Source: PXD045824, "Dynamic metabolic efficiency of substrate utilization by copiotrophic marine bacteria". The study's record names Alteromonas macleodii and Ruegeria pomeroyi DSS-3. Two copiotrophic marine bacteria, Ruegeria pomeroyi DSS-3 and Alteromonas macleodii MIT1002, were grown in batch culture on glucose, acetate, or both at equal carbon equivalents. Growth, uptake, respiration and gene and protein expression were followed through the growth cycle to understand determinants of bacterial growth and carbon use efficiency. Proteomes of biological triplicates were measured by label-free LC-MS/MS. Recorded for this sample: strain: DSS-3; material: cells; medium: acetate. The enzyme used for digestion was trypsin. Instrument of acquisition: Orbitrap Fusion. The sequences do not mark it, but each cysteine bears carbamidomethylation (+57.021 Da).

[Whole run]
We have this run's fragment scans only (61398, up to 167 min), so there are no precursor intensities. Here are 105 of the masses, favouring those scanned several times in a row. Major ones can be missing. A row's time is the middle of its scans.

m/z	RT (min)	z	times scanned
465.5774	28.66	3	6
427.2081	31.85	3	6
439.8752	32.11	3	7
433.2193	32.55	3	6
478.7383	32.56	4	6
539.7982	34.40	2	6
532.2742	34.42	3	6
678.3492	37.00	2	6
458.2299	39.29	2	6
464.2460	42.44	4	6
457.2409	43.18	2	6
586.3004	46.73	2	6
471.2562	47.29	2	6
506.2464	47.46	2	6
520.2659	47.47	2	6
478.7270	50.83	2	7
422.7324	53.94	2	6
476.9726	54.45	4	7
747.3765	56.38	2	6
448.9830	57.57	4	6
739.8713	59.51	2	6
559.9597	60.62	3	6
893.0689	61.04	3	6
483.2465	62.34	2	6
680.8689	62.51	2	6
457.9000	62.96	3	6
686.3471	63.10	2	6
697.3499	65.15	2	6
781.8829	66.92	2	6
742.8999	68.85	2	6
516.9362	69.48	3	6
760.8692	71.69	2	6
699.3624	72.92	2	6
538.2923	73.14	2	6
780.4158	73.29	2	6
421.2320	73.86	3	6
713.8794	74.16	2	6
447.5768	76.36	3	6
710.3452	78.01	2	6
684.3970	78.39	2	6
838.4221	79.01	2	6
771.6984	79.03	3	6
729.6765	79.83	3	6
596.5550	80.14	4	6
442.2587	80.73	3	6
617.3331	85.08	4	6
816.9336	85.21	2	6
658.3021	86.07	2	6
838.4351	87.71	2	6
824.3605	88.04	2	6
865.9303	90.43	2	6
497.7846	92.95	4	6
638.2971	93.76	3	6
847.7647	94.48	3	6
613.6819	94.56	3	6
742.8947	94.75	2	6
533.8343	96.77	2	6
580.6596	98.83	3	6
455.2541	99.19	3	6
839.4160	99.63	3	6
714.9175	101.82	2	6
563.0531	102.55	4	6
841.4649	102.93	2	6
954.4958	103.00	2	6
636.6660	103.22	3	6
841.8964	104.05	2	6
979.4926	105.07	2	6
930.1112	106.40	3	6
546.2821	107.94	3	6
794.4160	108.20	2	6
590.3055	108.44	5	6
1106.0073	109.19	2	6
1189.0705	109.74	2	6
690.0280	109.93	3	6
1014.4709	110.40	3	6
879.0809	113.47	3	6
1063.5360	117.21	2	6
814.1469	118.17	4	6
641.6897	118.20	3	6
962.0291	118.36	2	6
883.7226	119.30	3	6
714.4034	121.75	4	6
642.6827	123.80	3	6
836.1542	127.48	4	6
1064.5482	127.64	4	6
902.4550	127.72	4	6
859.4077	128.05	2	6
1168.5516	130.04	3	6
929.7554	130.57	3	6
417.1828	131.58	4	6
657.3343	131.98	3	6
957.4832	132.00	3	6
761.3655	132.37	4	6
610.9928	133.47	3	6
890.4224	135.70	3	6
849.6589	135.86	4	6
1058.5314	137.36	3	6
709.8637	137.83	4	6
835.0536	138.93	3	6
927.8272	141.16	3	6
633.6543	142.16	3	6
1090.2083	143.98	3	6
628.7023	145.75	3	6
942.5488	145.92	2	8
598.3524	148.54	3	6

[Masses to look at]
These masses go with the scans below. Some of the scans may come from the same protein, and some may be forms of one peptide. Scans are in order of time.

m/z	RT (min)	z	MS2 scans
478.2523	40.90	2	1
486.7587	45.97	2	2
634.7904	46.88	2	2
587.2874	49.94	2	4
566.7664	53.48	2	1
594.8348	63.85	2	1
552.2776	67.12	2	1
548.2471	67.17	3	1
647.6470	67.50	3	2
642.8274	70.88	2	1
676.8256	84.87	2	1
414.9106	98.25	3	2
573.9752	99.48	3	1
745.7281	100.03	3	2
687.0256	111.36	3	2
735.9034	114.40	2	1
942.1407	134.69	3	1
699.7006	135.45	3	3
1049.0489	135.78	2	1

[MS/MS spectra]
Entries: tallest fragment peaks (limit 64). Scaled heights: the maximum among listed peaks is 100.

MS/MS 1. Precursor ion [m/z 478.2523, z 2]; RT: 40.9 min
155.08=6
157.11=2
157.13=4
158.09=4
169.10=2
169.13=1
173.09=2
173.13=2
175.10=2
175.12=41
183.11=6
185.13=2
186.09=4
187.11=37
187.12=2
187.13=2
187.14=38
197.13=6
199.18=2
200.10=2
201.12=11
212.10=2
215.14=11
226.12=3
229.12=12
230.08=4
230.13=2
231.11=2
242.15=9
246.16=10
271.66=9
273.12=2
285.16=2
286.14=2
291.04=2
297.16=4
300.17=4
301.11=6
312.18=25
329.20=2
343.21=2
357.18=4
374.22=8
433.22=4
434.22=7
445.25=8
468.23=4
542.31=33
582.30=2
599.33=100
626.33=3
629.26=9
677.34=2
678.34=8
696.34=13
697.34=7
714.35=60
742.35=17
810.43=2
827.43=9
Assignment: GALDGPAQAR (prob. 99%)
Protein: Alkylated DNA repair protein, putative (SPO0042, Q5LWJ7)
Annotation: 599.33 = y6; 714.35 = y7; 175.12 = y1; 542.31 = y5; 696.34 = y7-18; 229.12 = internal LD; 201.12 = internal LD-28; 246.16 = y2; 271.66 = y5^2; 827.43 = y8; 242.15 = b3; 374.22 = y3; 445.25 = y4; 155.08 = internal GP; 300.17 = y6^2; 157.13 = internal AL-28; 297.16 = internal PAQ; 158.09 = y1-17; 226.12 = internal GPA; 582.30 = y6-17; 286.14 = internal LDG; 157.11 = y1-18; 169.10 = internal PA; 185.13 = internal AL; 200.10 = internal AQ

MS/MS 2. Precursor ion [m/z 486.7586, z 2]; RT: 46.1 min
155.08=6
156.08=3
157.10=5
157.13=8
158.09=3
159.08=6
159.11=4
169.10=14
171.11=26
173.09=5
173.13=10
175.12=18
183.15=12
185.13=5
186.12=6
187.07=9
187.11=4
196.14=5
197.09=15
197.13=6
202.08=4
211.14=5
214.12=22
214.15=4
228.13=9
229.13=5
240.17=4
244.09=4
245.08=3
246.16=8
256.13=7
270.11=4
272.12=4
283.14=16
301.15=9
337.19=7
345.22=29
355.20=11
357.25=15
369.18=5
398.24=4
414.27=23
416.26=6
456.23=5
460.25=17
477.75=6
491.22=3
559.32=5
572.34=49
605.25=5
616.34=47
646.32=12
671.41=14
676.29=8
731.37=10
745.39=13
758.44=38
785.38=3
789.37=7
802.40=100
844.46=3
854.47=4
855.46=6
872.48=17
Assignment: AVGEGVDVAR (prob. 99%)
Protein: Oxidoreductase, zinc-binding dehydrogenase family (SPO0616, Q5LVS9)
Annotation: 802.40 = y8; 616.34 = y6; 345.22 = y3; 171.11 = b2; 175.12 = y1; 460.25 = y4; 745.39 = y7; 228.13 = b3; 246.16 = y2; 477.75 = parent-18^2; 229.13 = y2-17; 559.32 = y5; 244.09 = internal GEG; 272.12 = internal GVD; 785.38 = y8-17; 158.09 = y1-17
Likely interfering peptide: VNSVSAGPIK (2+, m/z 486.28): 214.12 = b2; 301.15 = b3; 357.25 = y3; 414.27 = y4; 572.34 = y6; 671.41 = y7; 758.44 = y8; 872.48 = y9

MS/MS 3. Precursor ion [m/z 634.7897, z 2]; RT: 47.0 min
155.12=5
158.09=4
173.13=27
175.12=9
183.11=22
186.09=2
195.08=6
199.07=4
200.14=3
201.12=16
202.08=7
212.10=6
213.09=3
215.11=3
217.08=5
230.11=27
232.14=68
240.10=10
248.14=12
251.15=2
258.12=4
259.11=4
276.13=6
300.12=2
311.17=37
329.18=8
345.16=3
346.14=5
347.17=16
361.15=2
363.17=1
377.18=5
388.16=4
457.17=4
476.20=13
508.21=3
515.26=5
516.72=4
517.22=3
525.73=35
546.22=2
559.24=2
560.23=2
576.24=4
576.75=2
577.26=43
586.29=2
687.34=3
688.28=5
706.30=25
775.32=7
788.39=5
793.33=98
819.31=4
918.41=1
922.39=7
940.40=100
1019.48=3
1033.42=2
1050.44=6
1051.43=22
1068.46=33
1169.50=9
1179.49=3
Assignment: VTQFSETEDGR (prob. 99%)
Protein: ATP-dependent protease La domain protein (SPO3422, Q5LMZ0)
Annotation: 940.40 = y8; 793.33 = y7; 232.14 = y2; 577.26 = y5; 311.17 = b3-18; 525.73 = y9-18^2; 1068.46 = y9; 230.11 = internal TQ; 173.13 = a2; 706.30 = y6; 183.11 = b2-18; 1051.43 = y9-17; 347.17 = y3; 201.12 = b2; 476.20 = y4; 248.14 = internal QF-28; 1169.50 = y10; 175.12 = y1; 329.18 = b3; 922.39 = y8-18; 775.32 = y7-18; 1050.44 = y9-18; 212.10 = internal TQ-18; 276.13 = internal QF; 217.08 = internal SE; 377.18 = internal TQF; 158.09 = y1-17; 388.16 = y7-18^2; 199.07 = internal SE-18; 345.16 = internal QFS-18; 215.11 = y2-17; 560.23 = y5-17; 559.24 = y5-18; 576.75 = y10-17^2; 363.17 = internal QFS
Likely interfering peptide: SNFETTAGPGER (2+, m/z 633.29): 202.08 = b2; 515.26 = y5; 586.29 = y6; 687.34 = y7; 788.39 = y8

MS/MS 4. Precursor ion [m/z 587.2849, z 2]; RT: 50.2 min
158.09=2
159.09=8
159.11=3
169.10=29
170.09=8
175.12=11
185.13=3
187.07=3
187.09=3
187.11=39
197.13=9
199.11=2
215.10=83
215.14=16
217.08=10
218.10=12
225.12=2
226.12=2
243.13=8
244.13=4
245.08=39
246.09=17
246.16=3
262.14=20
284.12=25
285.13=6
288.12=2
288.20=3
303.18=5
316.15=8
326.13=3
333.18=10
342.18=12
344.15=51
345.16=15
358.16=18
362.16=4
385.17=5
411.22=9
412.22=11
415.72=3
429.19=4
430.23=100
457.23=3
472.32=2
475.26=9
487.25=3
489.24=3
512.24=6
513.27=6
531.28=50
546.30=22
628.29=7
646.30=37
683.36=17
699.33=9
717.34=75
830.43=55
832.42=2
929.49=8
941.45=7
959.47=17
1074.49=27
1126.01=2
Assignment: VDELADTPADK (prob. 99%)
Protein: Transcriptional regulator, TetR family (SPOA0423, Q5LKF8)
Annotation: 430.23 = y4; 215.10 = b2; 717.34 = y7; 830.43 = y8; 344.15 = b3; 531.28 = y5; 187.11 = a2; 245.08 = internal DE; 646.30 = y6; 169.10 = internal PA; 1074.49 = y10; 284.12 = internal PAD; 262.14 = y2; 358.16 = internal DEL; 959.47 = y9; 215.14 = internal EL-28; 412.22 = y4-18; 217.08 = internal DT; 333.18 = y3; 699.33 = y7-18; 316.15 = a3; 243.13 = internal EL; 628.29 = y6-18; 941.45 = y9-18; 513.27 = y5-18; 385.17 = internal ADTP; 244.13 = y2-18; 415.72 = y8^2; 326.13 = b3-18; 185.13 = internal LA; 187.07 = internal AD; 457.23 = b4; 288.12 = internal ADT; 199.11 = internal TP; 225.12 = internal EL-18

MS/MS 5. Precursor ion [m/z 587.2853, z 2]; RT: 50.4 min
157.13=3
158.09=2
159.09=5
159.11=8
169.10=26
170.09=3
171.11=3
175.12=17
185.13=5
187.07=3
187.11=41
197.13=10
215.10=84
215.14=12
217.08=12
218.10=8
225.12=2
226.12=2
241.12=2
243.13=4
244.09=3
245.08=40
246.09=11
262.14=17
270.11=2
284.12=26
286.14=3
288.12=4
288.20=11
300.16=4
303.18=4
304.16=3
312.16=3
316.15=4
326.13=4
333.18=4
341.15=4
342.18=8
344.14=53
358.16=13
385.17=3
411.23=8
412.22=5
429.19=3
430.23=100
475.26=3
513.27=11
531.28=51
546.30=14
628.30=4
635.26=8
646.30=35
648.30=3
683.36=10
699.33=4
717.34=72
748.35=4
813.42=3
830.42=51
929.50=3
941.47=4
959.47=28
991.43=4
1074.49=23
The same precursor as scan 4 and at about the same time. The peaks in common include that scan's y3, y4, y5, y6, y7, y8, y9 and y10.
Assignment: VDELADTPADK (prob. 99%)
Protein: Transcriptional regulator, TetR family (SPOA0423, Q5LKF8)
Annotation: 430.23 = y4; 215.10 = b2; 717.34 = y7; 344.14 = b3; 531.28 = y5; 830.42 = y8; 187.11 = a2; 245.08 = internal DE; 646.30 = y6; 959.47 = y9; 169.10 = internal PA; 284.12 = internal PAD; 1074.49 = y10; 262.14 = y2; 358.16 = internal DEL; 217.08 = internal DT; 215.14 = internal EL-28; 513.27 = y5-18; 412.22 = y4-18; 185.13 = internal LA; 699.33 = y7-18; 316.15 = a3; 300.16 = internal LAD; 333.18 = y3; 243.13 = internal EL; 288.12 = internal ADT; 326.13 = b3-18; 628.30 = y6-18; 385.17 = internal ADTP; 157.13 = internal LA-28; 429.19 = internal DELA; 187.07 = internal AD; 225.12 = internal EL-18; 270.11 = internal ADT-18

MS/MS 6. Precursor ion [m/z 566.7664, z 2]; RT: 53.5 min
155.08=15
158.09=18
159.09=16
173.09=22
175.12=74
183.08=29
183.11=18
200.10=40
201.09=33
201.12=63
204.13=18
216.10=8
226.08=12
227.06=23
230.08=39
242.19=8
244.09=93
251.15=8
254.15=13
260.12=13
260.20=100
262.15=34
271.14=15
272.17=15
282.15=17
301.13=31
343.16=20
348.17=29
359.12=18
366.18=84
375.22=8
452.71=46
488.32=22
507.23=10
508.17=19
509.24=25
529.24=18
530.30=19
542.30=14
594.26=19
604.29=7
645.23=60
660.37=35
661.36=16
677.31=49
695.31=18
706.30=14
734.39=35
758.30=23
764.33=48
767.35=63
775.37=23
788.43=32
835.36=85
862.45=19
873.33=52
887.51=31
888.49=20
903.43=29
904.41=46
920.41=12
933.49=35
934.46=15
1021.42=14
Assignment: DLHYNDDIK (prob. 99%)
Protein: Enoyl-CoA hydratase/isomerase family protein (SPOA0404, Q5LKH7)
Annotation: 260.20 = y2; 366.18 = b3; 201.12 = a2; 767.35 = y6; 873.33 = b7; 904.41 = y7; 452.71 = y7^2; 348.17 = b3-18; 758.30 = b6; 508.17 = internal YNDD; 529.24 = b4; 242.19 = y2-18; 375.22 = y3; 604.29 = y5
Likely interfering peptide: AQAQGFGGQIR (2+, m/z 566.79): 175.12 = y1; 200.10 = b2; 271.14 = b3; 530.30 = y5; 734.39 = y7; 862.45 = y8; 933.49 = y9

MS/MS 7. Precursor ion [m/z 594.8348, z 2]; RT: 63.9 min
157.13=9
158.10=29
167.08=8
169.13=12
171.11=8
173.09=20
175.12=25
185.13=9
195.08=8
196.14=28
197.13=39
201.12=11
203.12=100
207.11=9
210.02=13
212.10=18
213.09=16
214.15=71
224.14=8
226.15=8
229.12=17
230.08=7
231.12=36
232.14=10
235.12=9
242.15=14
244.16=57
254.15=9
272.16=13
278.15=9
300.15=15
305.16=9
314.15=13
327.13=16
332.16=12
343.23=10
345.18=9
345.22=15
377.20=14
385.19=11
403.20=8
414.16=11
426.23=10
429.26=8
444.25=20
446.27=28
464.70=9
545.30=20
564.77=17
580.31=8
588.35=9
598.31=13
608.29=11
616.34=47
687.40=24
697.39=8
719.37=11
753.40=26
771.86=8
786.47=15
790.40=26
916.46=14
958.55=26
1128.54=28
Assignment: MVTAVATTAVPK (prob. 99%)
Protein: Methylcrotonyl-CoA carboxylase, beta subunit (mccB, Q5LPQ8)
Annotation: 203.12 = a2; 244.16 = y2; 231.12 = b2; 958.55 = y10; 687.40 = y7; 786.47 = y8; 272.16 = internal VTA; 314.15 = b3-18; 332.16 = b3; 385.19 = b4-18; 343.23 = y3; 345.18 = internal ATTA; 254.15 = internal VTA-18; 226.15 = y2-18; 403.20 = b4; 429.26 = y9^2
Likely interfering peptide: QIPNDSPDYHAAELGR (3+, m/z 594.95): 175.12 = y1; 232.14 = y2; 242.15 = b2; 345.22 = y3; 545.30 = y5; 616.34 = y6; 753.40 = y7; 916.46 = y8; 1128.54 = y10

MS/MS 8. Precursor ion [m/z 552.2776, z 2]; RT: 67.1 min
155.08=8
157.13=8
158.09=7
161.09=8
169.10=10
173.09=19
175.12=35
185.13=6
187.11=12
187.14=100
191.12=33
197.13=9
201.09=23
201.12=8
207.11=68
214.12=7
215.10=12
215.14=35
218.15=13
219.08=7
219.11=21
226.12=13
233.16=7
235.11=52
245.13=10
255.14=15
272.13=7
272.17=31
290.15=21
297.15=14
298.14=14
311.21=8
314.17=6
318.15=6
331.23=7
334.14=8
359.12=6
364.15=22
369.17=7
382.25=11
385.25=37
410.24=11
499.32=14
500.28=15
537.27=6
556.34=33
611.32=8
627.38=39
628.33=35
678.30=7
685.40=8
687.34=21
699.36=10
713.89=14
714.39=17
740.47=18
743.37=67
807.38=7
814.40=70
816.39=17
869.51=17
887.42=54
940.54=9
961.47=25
Assignment: AAFADQDLPR (prob. 99%)
Protein: ABC transporter substrate-binding protein (SPO0189, Q5LWY1)
Annotation: 814.40 = y7; 743.37 = y6; 385.25 = y3; 175.12 = y1; 628.33 = y5; 272.17 = y2; 961.47 = y8; 290.15 = b3; 255.14 = y2-17; 500.28 = y4; 611.32 = y5-17; 334.14 = internal FAD; 158.09 = y1-17; 359.12 = internal DQD
Likely interfering peptide: YAELAGPAIAK (2+, m/z 552.31): 218.15 = y2; 235.11 = b2; 331.23 = y3; 364.15 = b3; 499.32 = y5; 556.34 = y6; 627.38 = y7; 740.47 = y8; 940.54 = y10

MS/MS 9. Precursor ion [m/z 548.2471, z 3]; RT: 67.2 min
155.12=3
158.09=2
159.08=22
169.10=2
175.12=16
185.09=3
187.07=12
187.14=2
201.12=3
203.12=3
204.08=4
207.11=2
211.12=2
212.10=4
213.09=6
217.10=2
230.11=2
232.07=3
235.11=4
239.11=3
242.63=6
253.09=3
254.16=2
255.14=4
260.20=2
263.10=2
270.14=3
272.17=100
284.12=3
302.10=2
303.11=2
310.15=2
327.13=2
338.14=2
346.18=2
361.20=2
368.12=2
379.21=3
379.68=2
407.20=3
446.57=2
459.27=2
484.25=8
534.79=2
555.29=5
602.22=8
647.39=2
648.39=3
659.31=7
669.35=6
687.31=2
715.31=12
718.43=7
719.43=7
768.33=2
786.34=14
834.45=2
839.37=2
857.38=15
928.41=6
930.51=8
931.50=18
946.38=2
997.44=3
Assignment: SFDHDLAAACAPDPR (prob. 99%)
Protein: ATP-dependent protease La domain protein (SPO3422, Q5LMZ0)
Annotation: 272.17 = y2; 175.12 = y1; 857.38 = b8; 786.34 = b7; 715.31 = b6; 484.25 = y4; 602.22 = b5; 213.09 = internal PD; 928.41 = b9; 242.63 = y4^2; 555.29 = y5; 255.14 = y2-17; 235.11 = b2; 204.08 = internal AC-28; 232.07 = internal AC; 284.12 = internal APD; 253.09 = internal DH; 185.09 = internal PD-28; 217.10 = b2-18; 169.10 = internal AP; 687.31 = a6; 263.10 = internal FD; 158.09 = y1-17; 768.33 = b7-18; 254.16 = y2-18; 368.12 = internal DHD; 207.11 = a2; 839.37 = b8-18

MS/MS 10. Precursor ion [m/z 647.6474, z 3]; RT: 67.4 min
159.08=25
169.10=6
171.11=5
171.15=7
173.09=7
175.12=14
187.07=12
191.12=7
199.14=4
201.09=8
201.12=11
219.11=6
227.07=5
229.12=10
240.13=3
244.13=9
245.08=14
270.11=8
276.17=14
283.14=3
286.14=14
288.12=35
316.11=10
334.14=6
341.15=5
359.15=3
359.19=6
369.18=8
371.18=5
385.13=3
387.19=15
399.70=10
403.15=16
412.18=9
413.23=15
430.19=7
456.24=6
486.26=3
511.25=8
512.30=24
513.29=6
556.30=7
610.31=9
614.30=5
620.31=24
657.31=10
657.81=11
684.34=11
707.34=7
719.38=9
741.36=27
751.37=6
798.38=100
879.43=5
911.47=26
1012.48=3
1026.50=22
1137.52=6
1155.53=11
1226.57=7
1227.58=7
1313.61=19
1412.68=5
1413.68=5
Assignment: AATGEVVSAEDLGGGDVHTR (prob. 99%)
Protein: Methylcrotonyl-CoA carboxylase, beta subunit (mccB, Q5LPQ8)
Annotation: 798.38 = y8; 288.12 = internal TGE; 741.36 = y7; 911.47 = y9; 159.08 = internal TG; 512.30 = y4; 1026.50 = y10; 1313.61 = y13; 403.15 = internal SAED; 413.23 = y3; 387.19 = internal TGEV; 245.08 = internal ED; 286.14 = internal GEV; 175.12 = y1; 276.17 = y2; 187.07 = internal GE; 201.12 = internal EV-28; 684.34 = y6; 657.81 = y13^2+i; 1155.53 = y11; 229.12 = internal EV; 316.11 = internal AED; 657.31 = y13^2; 399.70 = y8^2; 412.18 = b5-18; 610.31 = b7-18; 244.13 = b3; 270.11 = internal TGE-18; 201.09 = internal AE; 511.25 = b6-18; 430.19 = b5; 1227.58 = y12+i; 1226.57 = y12; 171.15 = internal VV-28; 173.09 = internal AT; 456.24 = y9^2; 1137.52 = y11-18; 1413.68 = y14+i; 171.11 = internal LG; 1412.68 = y14; 371.18 = y7^2; 227.07 = internal ED-18; 199.14 = internal VV; 283.14 = b4-18; 359.15 = internal ATGE

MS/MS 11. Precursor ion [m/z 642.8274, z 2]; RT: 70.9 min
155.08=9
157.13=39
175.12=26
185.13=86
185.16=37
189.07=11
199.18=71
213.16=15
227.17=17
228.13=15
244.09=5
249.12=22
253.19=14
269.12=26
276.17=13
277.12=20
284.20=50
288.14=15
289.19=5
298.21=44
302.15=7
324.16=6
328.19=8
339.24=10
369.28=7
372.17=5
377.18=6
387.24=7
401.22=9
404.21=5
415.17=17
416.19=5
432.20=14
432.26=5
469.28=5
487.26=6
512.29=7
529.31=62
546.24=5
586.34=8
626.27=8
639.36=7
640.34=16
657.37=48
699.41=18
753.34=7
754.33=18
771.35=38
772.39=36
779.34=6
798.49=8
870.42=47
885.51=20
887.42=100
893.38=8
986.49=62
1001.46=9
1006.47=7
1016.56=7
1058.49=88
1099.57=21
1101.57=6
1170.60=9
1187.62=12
Assignment: LIGMVQPNPCR (prob. 90%)
Protein: ATP-dependent protease La domain protein (SPO3422, Q5LMZ0)
Annotation: 1058.49 = y9; 199.18 = a2; 284.20 = b3; 870.42 = y7; 771.35 = y6; 175.12 = y1; 754.33 = y6-17; 227.17 = b2; 415.17 = y3-17; 288.14 = internal GMV; 432.20 = y3; 1001.46 = y8; 401.22 = internal IGMV; 626.27 = y5-17; 302.15 = internal IGM; 546.24 = y4
Likely interfering peptide: LALVDDQPGVTR (2+, m/z 642.35): 185.13 = b2; 276.17 = y2; 298.21 = b3; 432.26 = y4; 529.31 = y5; 657.37 = y6; 772.39 = y7; 887.42 = y8; 986.49 = y9; 1099.57 = y10; 1170.60 = y11

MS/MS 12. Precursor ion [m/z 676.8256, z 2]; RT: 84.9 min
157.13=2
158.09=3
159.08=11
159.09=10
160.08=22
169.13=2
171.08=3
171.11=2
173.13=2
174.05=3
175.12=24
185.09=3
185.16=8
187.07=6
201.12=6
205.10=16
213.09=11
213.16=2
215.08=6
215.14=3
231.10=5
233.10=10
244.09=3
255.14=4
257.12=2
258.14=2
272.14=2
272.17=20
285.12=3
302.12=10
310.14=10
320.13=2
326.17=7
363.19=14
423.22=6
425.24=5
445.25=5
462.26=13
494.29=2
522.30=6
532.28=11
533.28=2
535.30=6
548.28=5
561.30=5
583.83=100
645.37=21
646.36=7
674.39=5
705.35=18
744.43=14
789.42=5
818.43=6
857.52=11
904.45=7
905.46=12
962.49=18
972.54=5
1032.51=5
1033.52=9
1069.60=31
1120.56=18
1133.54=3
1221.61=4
Assignment: MTSAGSLGWVTDK (prob. 99%)
Protein: Alkylated DNA repair protein, putative (SPO0042, Q5LWJ7)
Annotation: 705.35 = y6; 1120.56 = y11; 962.49 = y9; 205.10 = a2; 363.19 = y3; 462.26 = y4; 905.46 = y8; 233.10 = b2; 159.09 = imm(W); 302.12 = b3-18; 1033.52 = y10; 215.08 = b2-18; 818.43 = y7; 1221.61 = y12; 320.13 = b3; 258.14 = internal GSL
Likely interfering peptide: DAPPDLVLSGVNR (2+, m/z 676.86): 175.12 = y1; 187.07 = b2; 445.25 = y4; 532.28 = y5; 645.37 = y6; 744.43 = y7; 857.52 = y8; 972.54 = y9; 1069.60 = y10

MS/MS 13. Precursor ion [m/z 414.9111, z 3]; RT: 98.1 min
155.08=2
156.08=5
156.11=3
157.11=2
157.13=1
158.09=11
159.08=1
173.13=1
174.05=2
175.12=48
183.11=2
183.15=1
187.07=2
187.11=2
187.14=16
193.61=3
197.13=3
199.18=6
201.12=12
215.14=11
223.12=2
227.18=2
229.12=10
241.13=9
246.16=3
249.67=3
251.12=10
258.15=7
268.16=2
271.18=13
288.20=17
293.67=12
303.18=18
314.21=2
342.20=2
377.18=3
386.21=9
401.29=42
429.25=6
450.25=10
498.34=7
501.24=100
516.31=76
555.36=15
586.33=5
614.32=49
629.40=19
Assignment: TRQDLIDLLR (prob. 99%)
Protein: ABC transporter substrate-binding protein (SPO0189, Q5LWY1)
Annotation: 501.24 = b4; 516.31 = y4; 614.32 = b5; 175.12 = y1; 401.29 = y3; 629.40 = y5; 288.20 = y2; 271.18 = y2-17; 201.12 = internal DL-28; 158.09 = y1-17; 229.12 = internal DL; 251.12 = b4^2; 386.21 = b3; 241.13 = b2-17; 258.15 = b2; 429.25 = y7^2; 199.18 = internal LI-28; 193.61 = b3^2; 227.18 = internal LI; 342.20 = internal DLI; 157.11 = y1-18

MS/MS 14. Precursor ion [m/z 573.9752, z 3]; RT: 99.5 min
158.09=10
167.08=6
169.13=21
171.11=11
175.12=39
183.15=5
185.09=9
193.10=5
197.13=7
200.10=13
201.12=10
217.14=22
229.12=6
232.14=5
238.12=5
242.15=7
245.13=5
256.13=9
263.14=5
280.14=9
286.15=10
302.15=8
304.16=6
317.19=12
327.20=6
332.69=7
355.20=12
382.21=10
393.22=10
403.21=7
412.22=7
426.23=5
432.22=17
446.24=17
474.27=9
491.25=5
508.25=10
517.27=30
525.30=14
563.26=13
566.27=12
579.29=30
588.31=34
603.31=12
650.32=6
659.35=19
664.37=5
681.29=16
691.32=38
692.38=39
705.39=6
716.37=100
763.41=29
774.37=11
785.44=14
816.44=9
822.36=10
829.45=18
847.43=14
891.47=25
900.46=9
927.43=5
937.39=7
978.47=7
Assignment: AAHLDALAQIGAAAEAAR (prob. 99%)
Protein: Methylcrotonyl-CoA carboxylase, beta subunit (mccB, Q5LPQ8)
Annotation: 716.37 = y8; 175.12 = y1; 692.38 = b7; 588.31 = y6; 517.27 = y5; 579.29 = b6; 763.41 = b8; 891.47 = b9; 659.35 = y7; 829.45 = y9; 446.24 = y4; 200.10 = internal AQ; 317.19 = y3; 171.11 = internal IG; 158.09 = y1-17; 382.21 = b8^2; 508.25 = b5; 393.22 = b4; 280.14 = b3; 242.15 = internal QI; 664.37 = a7
Likely interfering peptide: VEPSLQAAFVDYGGNR (3+, m/z 574.95): 229.12 = b2; 403.21 = y4; 566.27 = y5; 681.29 = y6; 927.43 = y8

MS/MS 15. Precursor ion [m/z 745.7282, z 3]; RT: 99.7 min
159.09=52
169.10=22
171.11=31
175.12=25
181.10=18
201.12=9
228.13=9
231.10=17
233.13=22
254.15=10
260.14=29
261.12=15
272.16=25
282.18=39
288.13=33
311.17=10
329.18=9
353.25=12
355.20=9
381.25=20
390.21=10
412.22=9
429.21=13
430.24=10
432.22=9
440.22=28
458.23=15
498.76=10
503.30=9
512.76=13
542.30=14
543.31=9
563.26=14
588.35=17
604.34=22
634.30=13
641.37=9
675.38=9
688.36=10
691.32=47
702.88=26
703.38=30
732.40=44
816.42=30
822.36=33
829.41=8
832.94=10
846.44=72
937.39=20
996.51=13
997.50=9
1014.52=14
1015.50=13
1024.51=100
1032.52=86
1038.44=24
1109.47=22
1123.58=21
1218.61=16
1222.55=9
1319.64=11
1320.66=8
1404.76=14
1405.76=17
Assignment: AGVTELPYPAIVPHSDGSGVIR (prob. 90%)
Protein: Oxidoreductase, zinc-binding dehydrogenase family (SPO0616, Q5LVS9)
Annotation: 1024.51 = y10; 282.18 = internal PAI; 703.38 = y14^2+i; 702.88 = y14^2; 175.12 = y1; 1123.58 = y11; 381.25 = internal PAIV; 588.35 = y6; 1405.76 = y14+i; 458.23 = b5; 1404.76 = y14; 542.30 = internal PYPAI; 512.76 = y10^2; 429.21 = internal PYPA; 311.17 = b4-18; 832.94 = y16^2; 329.18 = b4; 228.13 = b3; 641.37 = internal PYPAIV
Likely interfering peptide: IPSAVGYQPTLATDMGAMQER (3+, m/z 746.03): 432.22 = y3; 563.26 = y4; 634.30 = y5; 688.36 = b7; 691.32 = y6; 816.42 = b8; 822.36 = y7; 937.39 = y8; 1014.52 = b10; 1038.44 = y9; 1109.47 = y10; 1222.55 = y11

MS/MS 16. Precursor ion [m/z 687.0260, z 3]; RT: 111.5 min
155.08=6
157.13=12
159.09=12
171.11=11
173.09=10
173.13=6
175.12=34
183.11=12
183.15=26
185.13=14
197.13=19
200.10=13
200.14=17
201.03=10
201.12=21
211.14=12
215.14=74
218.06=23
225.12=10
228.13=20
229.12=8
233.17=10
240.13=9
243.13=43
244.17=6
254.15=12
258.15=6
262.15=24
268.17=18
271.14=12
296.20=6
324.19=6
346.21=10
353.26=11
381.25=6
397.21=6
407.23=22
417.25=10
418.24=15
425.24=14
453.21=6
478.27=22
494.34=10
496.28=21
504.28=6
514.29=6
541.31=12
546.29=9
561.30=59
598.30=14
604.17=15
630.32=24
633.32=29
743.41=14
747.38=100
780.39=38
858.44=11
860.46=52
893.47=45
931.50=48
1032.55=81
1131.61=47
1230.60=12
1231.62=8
Assignment: GCPIGIIANNGVIFSEAAQK (prob. 90%)
Protein: Methylcrotonyl-CoA carboxylase, beta subunit (mccB, Q5LPQ8)
Annotation: 1032.55 = y10-17; 893.47 = y8; 780.39 = y7; 633.32 = y6; 630.32 = y12-18^2; 218.06 = b2; 268.17 = internal PIG; 598.30 = b6; 271.14 = internal NGV; 346.21 = y3; 417.25 = y4; 494.34 = internal PIGII; 546.29 = y5; 381.25 = internal PIGI; 258.15 = y2-17
Likely interfering peptide: EIVTAIWGLESR (2+, m/z 687.38): 175.12 = y1; 243.13 = b2; 262.15 = y2; 504.28 = y4; 514.29 = b5; 561.30 = y5; 747.38 = y6; 860.46 = y7; 931.50 = y8; 1131.61 = y10

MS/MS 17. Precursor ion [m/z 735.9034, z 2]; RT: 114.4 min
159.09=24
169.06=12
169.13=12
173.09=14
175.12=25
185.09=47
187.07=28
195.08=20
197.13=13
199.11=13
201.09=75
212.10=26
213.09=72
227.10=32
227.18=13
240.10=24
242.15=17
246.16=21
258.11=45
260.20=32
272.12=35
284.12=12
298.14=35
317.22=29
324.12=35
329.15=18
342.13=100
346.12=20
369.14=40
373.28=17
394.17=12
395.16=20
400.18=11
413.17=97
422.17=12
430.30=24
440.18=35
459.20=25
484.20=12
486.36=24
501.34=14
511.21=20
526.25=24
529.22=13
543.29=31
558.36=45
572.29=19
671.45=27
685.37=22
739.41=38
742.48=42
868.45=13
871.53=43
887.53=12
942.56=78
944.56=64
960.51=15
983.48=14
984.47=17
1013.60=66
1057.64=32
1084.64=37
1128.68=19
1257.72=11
Assignment: DPEALGCQILLLK at M+1 (prob. 99%)
Protein: Transcriptional regulator, TetR family (SPOA0423, Q5LKF8)
Annotation: 342.13 = b3; 413.17 = b4; 213.09 = b2; 944.56 = y8; 185.09 = a2; 324.12 = b3-18; 298.14 = internal PEA; 260.20 = y2; 1057.64 = y9; 459.20 = internal LGCQ; 526.25 = b5; 486.36 = y4; 195.08 = b2-18; 395.16 = b4-18; 346.12 = internal GCQ; 1128.68 = y10; 373.28 = y3; 242.15 = internal ALG; 887.53 = y7; 1257.72 = y11

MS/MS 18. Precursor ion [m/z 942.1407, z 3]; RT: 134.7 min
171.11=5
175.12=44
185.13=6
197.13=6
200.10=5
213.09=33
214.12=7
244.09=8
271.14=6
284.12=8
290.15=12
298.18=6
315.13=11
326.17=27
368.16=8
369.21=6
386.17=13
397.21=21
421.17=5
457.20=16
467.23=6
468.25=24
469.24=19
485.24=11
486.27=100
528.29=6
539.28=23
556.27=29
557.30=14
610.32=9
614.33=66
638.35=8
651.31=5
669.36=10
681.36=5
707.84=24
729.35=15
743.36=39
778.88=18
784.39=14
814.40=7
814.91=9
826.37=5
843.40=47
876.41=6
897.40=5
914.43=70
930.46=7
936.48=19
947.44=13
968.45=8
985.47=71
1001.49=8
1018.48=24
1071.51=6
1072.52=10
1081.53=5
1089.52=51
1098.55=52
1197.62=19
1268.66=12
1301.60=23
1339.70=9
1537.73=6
Assignment: AAGADAVLDYAAPDLAAAVLAANDGAPVDR (prob. 99%)
Protein: Oxidoreductase, zinc-binding dehydrogenase family (SPO0616, Q5LVS9)
Annotation: 486.27 = y4; 985.47 = y10; 914.43 = y9; 614.33 = y6; 1098.55 = y11; 1089.52 = b12; 843.40 = y8; 175.12 = y1; 213.09 = internal PD; 556.27 = b7; 326.17 = internal PDL; 468.25 = internal PDLAA; 1018.48 = b11; 1301.60 = b14; 539.28 = internal PDLAAA; 397.21 = internal APDL; 1197.62 = y12; 469.24 = y4-17; 457.20 = b6; 729.35 = y7; 557.30 = y5; 784.39 = b9; 386.17 = b5; 947.44 = b10; 1268.66 = y13; 290.15 = y2; 315.13 = internal AGAD; 669.36 = b8; 1339.70 = y14; 284.12 = internal APD; 968.45 = y10-17; 368.16 = b5-18; 244.09 = internal GAD; 214.12 = internal AAA; 185.13 = internal LA; 197.13 = internal PV; 271.14 = b4; 1071.51 = b12-18; 1081.53 = y11-17; 421.17 = internal DYAA; 897.40 = y9-17; 171.11 = internal AV; 826.37 = y8-17; 200.10 = b3

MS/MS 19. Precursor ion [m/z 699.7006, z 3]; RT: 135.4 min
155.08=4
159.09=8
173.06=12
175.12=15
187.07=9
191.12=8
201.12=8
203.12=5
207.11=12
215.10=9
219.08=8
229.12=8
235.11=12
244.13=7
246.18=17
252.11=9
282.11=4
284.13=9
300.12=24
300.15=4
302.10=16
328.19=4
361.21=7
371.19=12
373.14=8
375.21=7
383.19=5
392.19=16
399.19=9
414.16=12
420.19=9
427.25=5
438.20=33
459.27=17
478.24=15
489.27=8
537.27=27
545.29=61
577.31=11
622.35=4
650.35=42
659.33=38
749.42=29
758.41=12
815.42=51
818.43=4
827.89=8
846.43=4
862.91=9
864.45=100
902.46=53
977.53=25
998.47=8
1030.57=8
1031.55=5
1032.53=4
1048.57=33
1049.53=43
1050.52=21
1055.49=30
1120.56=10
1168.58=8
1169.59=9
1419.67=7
Assignment: PGPGEVLVDLAFSGVNPSDVK (prob. 99%)
Protein: Oxidoreductase, zinc-binding dehydrogenase family (SPO0616, Q5LVS9)
Annotation: 864.45 = b9; 545.29 = y5; 902.46 = y9; 815.42 = y8; 1049.53 = y10; 650.35 = b7; 659.33 = y6; 438.20 = b5; 1048.57 = b11; 749.42 = b8; 537.27 = b6; 977.53 = b10; 300.12 = internal PSD; 246.18 = y2; 414.16 = internal NPSD; 371.19 = y7-17^2; 207.11 = internal FS-28; 758.41 = y7; 235.11 = internal FS; 1120.56 = y11; 215.10 = internal VD; 420.19 = b5-18; 399.19 = internal PSDV; 284.13 = internal PGE; 187.07 = internal GE; 201.12 = internal EV-28; 229.12 = internal EV; 1030.57 = b11-18; 361.21 = y3; 244.13 = internal SGV; 427.25 = internal VLVD; 383.19 = internal PGEV; 622.35 = a7; 328.19 = internal LVD; 282.11 = internal PSD-18; 846.43 = b9-18; 300.15 = internal DLA; 155.08 = b2

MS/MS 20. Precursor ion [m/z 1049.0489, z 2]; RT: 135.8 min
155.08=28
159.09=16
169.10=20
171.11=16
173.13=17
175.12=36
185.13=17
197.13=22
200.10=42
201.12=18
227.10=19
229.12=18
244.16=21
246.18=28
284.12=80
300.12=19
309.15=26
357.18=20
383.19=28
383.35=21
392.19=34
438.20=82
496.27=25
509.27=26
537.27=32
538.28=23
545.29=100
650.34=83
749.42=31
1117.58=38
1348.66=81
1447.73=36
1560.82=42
The same neutral mass as scan 19, at another charge and at about the same time. Shared peaks include that scan's b2, b5, b6, b7, b8, y2 and y5.
Assignment: PGPGEVLVDLAFSGVNPSDVK (prob. 90%)
Protein: Oxidoreductase, zinc-binding dehydrogenase family (SPO0616, Q5LVS9)
Annotation: 545.29 = y5; 650.34 = b7; 438.20 = b5; 1348.66 = y13; 284.12 = internal PGE; 1560.82 = y15; 1447.73 = y14; 537.27 = b6; 749.42 = b8; 246.18 = y2; 155.08 = b2; 383.19 = internal PGEV; 309.15 = b4; 496.27 = internal PGEVL; 300.12 = internal PSD; 201.12 = internal EV-28; 229.12 = internal EV; 185.13 = internal LA

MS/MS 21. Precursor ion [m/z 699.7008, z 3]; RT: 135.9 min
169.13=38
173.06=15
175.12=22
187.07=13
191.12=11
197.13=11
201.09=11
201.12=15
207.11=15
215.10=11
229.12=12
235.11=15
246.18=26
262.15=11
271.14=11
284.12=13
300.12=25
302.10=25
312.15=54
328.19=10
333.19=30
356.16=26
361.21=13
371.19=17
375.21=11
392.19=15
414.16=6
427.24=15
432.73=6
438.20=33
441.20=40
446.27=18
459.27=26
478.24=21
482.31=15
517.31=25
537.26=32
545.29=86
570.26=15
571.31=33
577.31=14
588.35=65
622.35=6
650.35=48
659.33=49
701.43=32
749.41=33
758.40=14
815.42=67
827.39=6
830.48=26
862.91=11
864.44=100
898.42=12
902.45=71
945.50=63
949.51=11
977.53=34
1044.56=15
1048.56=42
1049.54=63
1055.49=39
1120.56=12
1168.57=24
The same precursor as scan 19 and at about the same time. The peaks in common include scan 19's y2, y3, y5, y6, y7, y8, y9 and y11.
Assignment: PGPGEVLVDLAFSGVNPSDVK (prob. 99%)
Protein: Oxidoreductase, zinc-binding dehydrogenase family (SPO0616, Q5LVS9)
Annotation: 864.44 = b9; 545.29 = y5; 902.45 = y9; 815.42 = y8; 659.33 = y6; 650.35 = b7; 1048.56 = b11; 977.53 = b10; 438.20 = b5; 749.41 = b8; 537.26 = b6; 246.18 = y2; 300.12 = internal PSD; 371.19 = y7-17^2; 207.11 = internal FS-28; 235.11 = internal FS; 201.12 = internal EV-28; 758.40 = y7; 187.07 = internal GE; 361.21 = y3; 284.12 = internal PGE; 229.12 = internal EV; 1120.56 = y11; 215.10 = internal VD; 271.14 = internal GVN; 328.19 = internal LVD; 622.35 = a7; 414.16 = internal NPSD

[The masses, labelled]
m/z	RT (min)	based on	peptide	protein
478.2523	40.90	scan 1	GALDGPAQAR	Alkylated DNA repair protein, putative (Q5LWJ7)
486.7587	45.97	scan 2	AVGEGVDVAR	Oxidoreductase, zinc-binding dehydrogenase family (Q5LVS9)
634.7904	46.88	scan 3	VTQFSETEDGR	ATP-dependent protease La domain protein (Q5LMZ0)
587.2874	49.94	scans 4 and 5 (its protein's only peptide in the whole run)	VDELADTPADK	Transcriptional regulator, TetR family (Q5LKF8) (rests on one peptide)
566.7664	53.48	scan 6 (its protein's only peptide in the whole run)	DLHYNDDIK	Enoyl-CoA hydratase/isomerase family protein (Q5LKH7) (rests on one peptide)
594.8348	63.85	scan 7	MVTAVATTAVPK	mccB
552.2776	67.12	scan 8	AAFADQDLPR	ABC transporter substrate-binding protein (Q5LWY1)
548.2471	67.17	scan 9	SFDHDLAAACAPDPR	ATP-dependent protease La domain protein (Q5LMZ0)
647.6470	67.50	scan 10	AATGEVVSAEDLGGGDVHTR	mccB
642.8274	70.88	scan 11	LIGMVQPNPCR	ATP-dependent protease La domain protein (Q5LMZ0)
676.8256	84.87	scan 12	MTSAGSLGWVTDK	Alkylated DNA repair protein, putative (Q5LWJ7)
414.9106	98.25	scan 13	TRQDLIDLLR	ABC transporter substrate-binding protein (Q5LWY1)
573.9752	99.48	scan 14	AAHLDALAQIGAAAEAAR	mccB
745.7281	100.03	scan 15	AGVTELPYPAIVPHSDGSGVIR	Oxidoreductase, zinc-binding dehydrogenase family (Q5LVS9)
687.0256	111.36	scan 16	GCPIGIIANNGVIFSEAAQK	mccB
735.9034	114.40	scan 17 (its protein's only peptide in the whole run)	DPEALGCQILLLK at M+1	Transcriptional regulator, TetR family (Q5LKF8) (rests on one peptide)
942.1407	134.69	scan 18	AAGADAVLDYAAPDLAAAVLAANDGAPVDR	Oxidoreductase, zinc-binding dehydrogenase family (Q5LVS9)
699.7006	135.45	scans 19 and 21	PGPGEVLVDLAFSGVNPSDVK	Oxidoreductase, zinc-binding dehydrogenase family (Q5LVS9)
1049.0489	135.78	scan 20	PGPGEVLVDLAFSGVNPSDVK	Oxidoreductase, zinc-binding dehydrogenase family (Q5LVS9)

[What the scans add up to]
- Scans 1 and 12: 2 peptides of Alkylated DNA repair protein, putative (SPO0042, Q5LWJ7). These scans cover residues 12-21 and 50-62 of its 198 residues.
- Scans 2, 15, 18, 19, 20 and 21: 4 peptides of Oxidoreductase, zinc-binding dehydrogenase family (SPO0616, Q5LVS9). These scans cover residues 26-46, 53-84 and 189-218 of its 330 residues.
- Scans 3, 9 and 11: 3 peptides of ATP-dependent protease La domain protein (SPO3422, Q5LMZ0). These scans cover residues 50-60, 75-85 and 117-131 of its 214 residues.
- Scans 4, 5 and 17: 2 peptides of Transcriptional regulator, TetR family (SPOA0423, Q5LKF8). These scans cover residues 71-81 and 143-155 of its 188 residues.
- Scans 7, 10, 14 and 16: 4 peptides of Methylcrotonyl-CoA carboxylase, beta subunit (mccB, Q5LPQ8). These scans cover residues 19-36, 220-239, 335-354 and 396-407 of its 534 residues.
- Scans 8 and 13: 2 peptides of ABC transporter substrate-binding protein (SPO0189, Q5LWY1). These scans cover residues 140-159 of its 341 residues.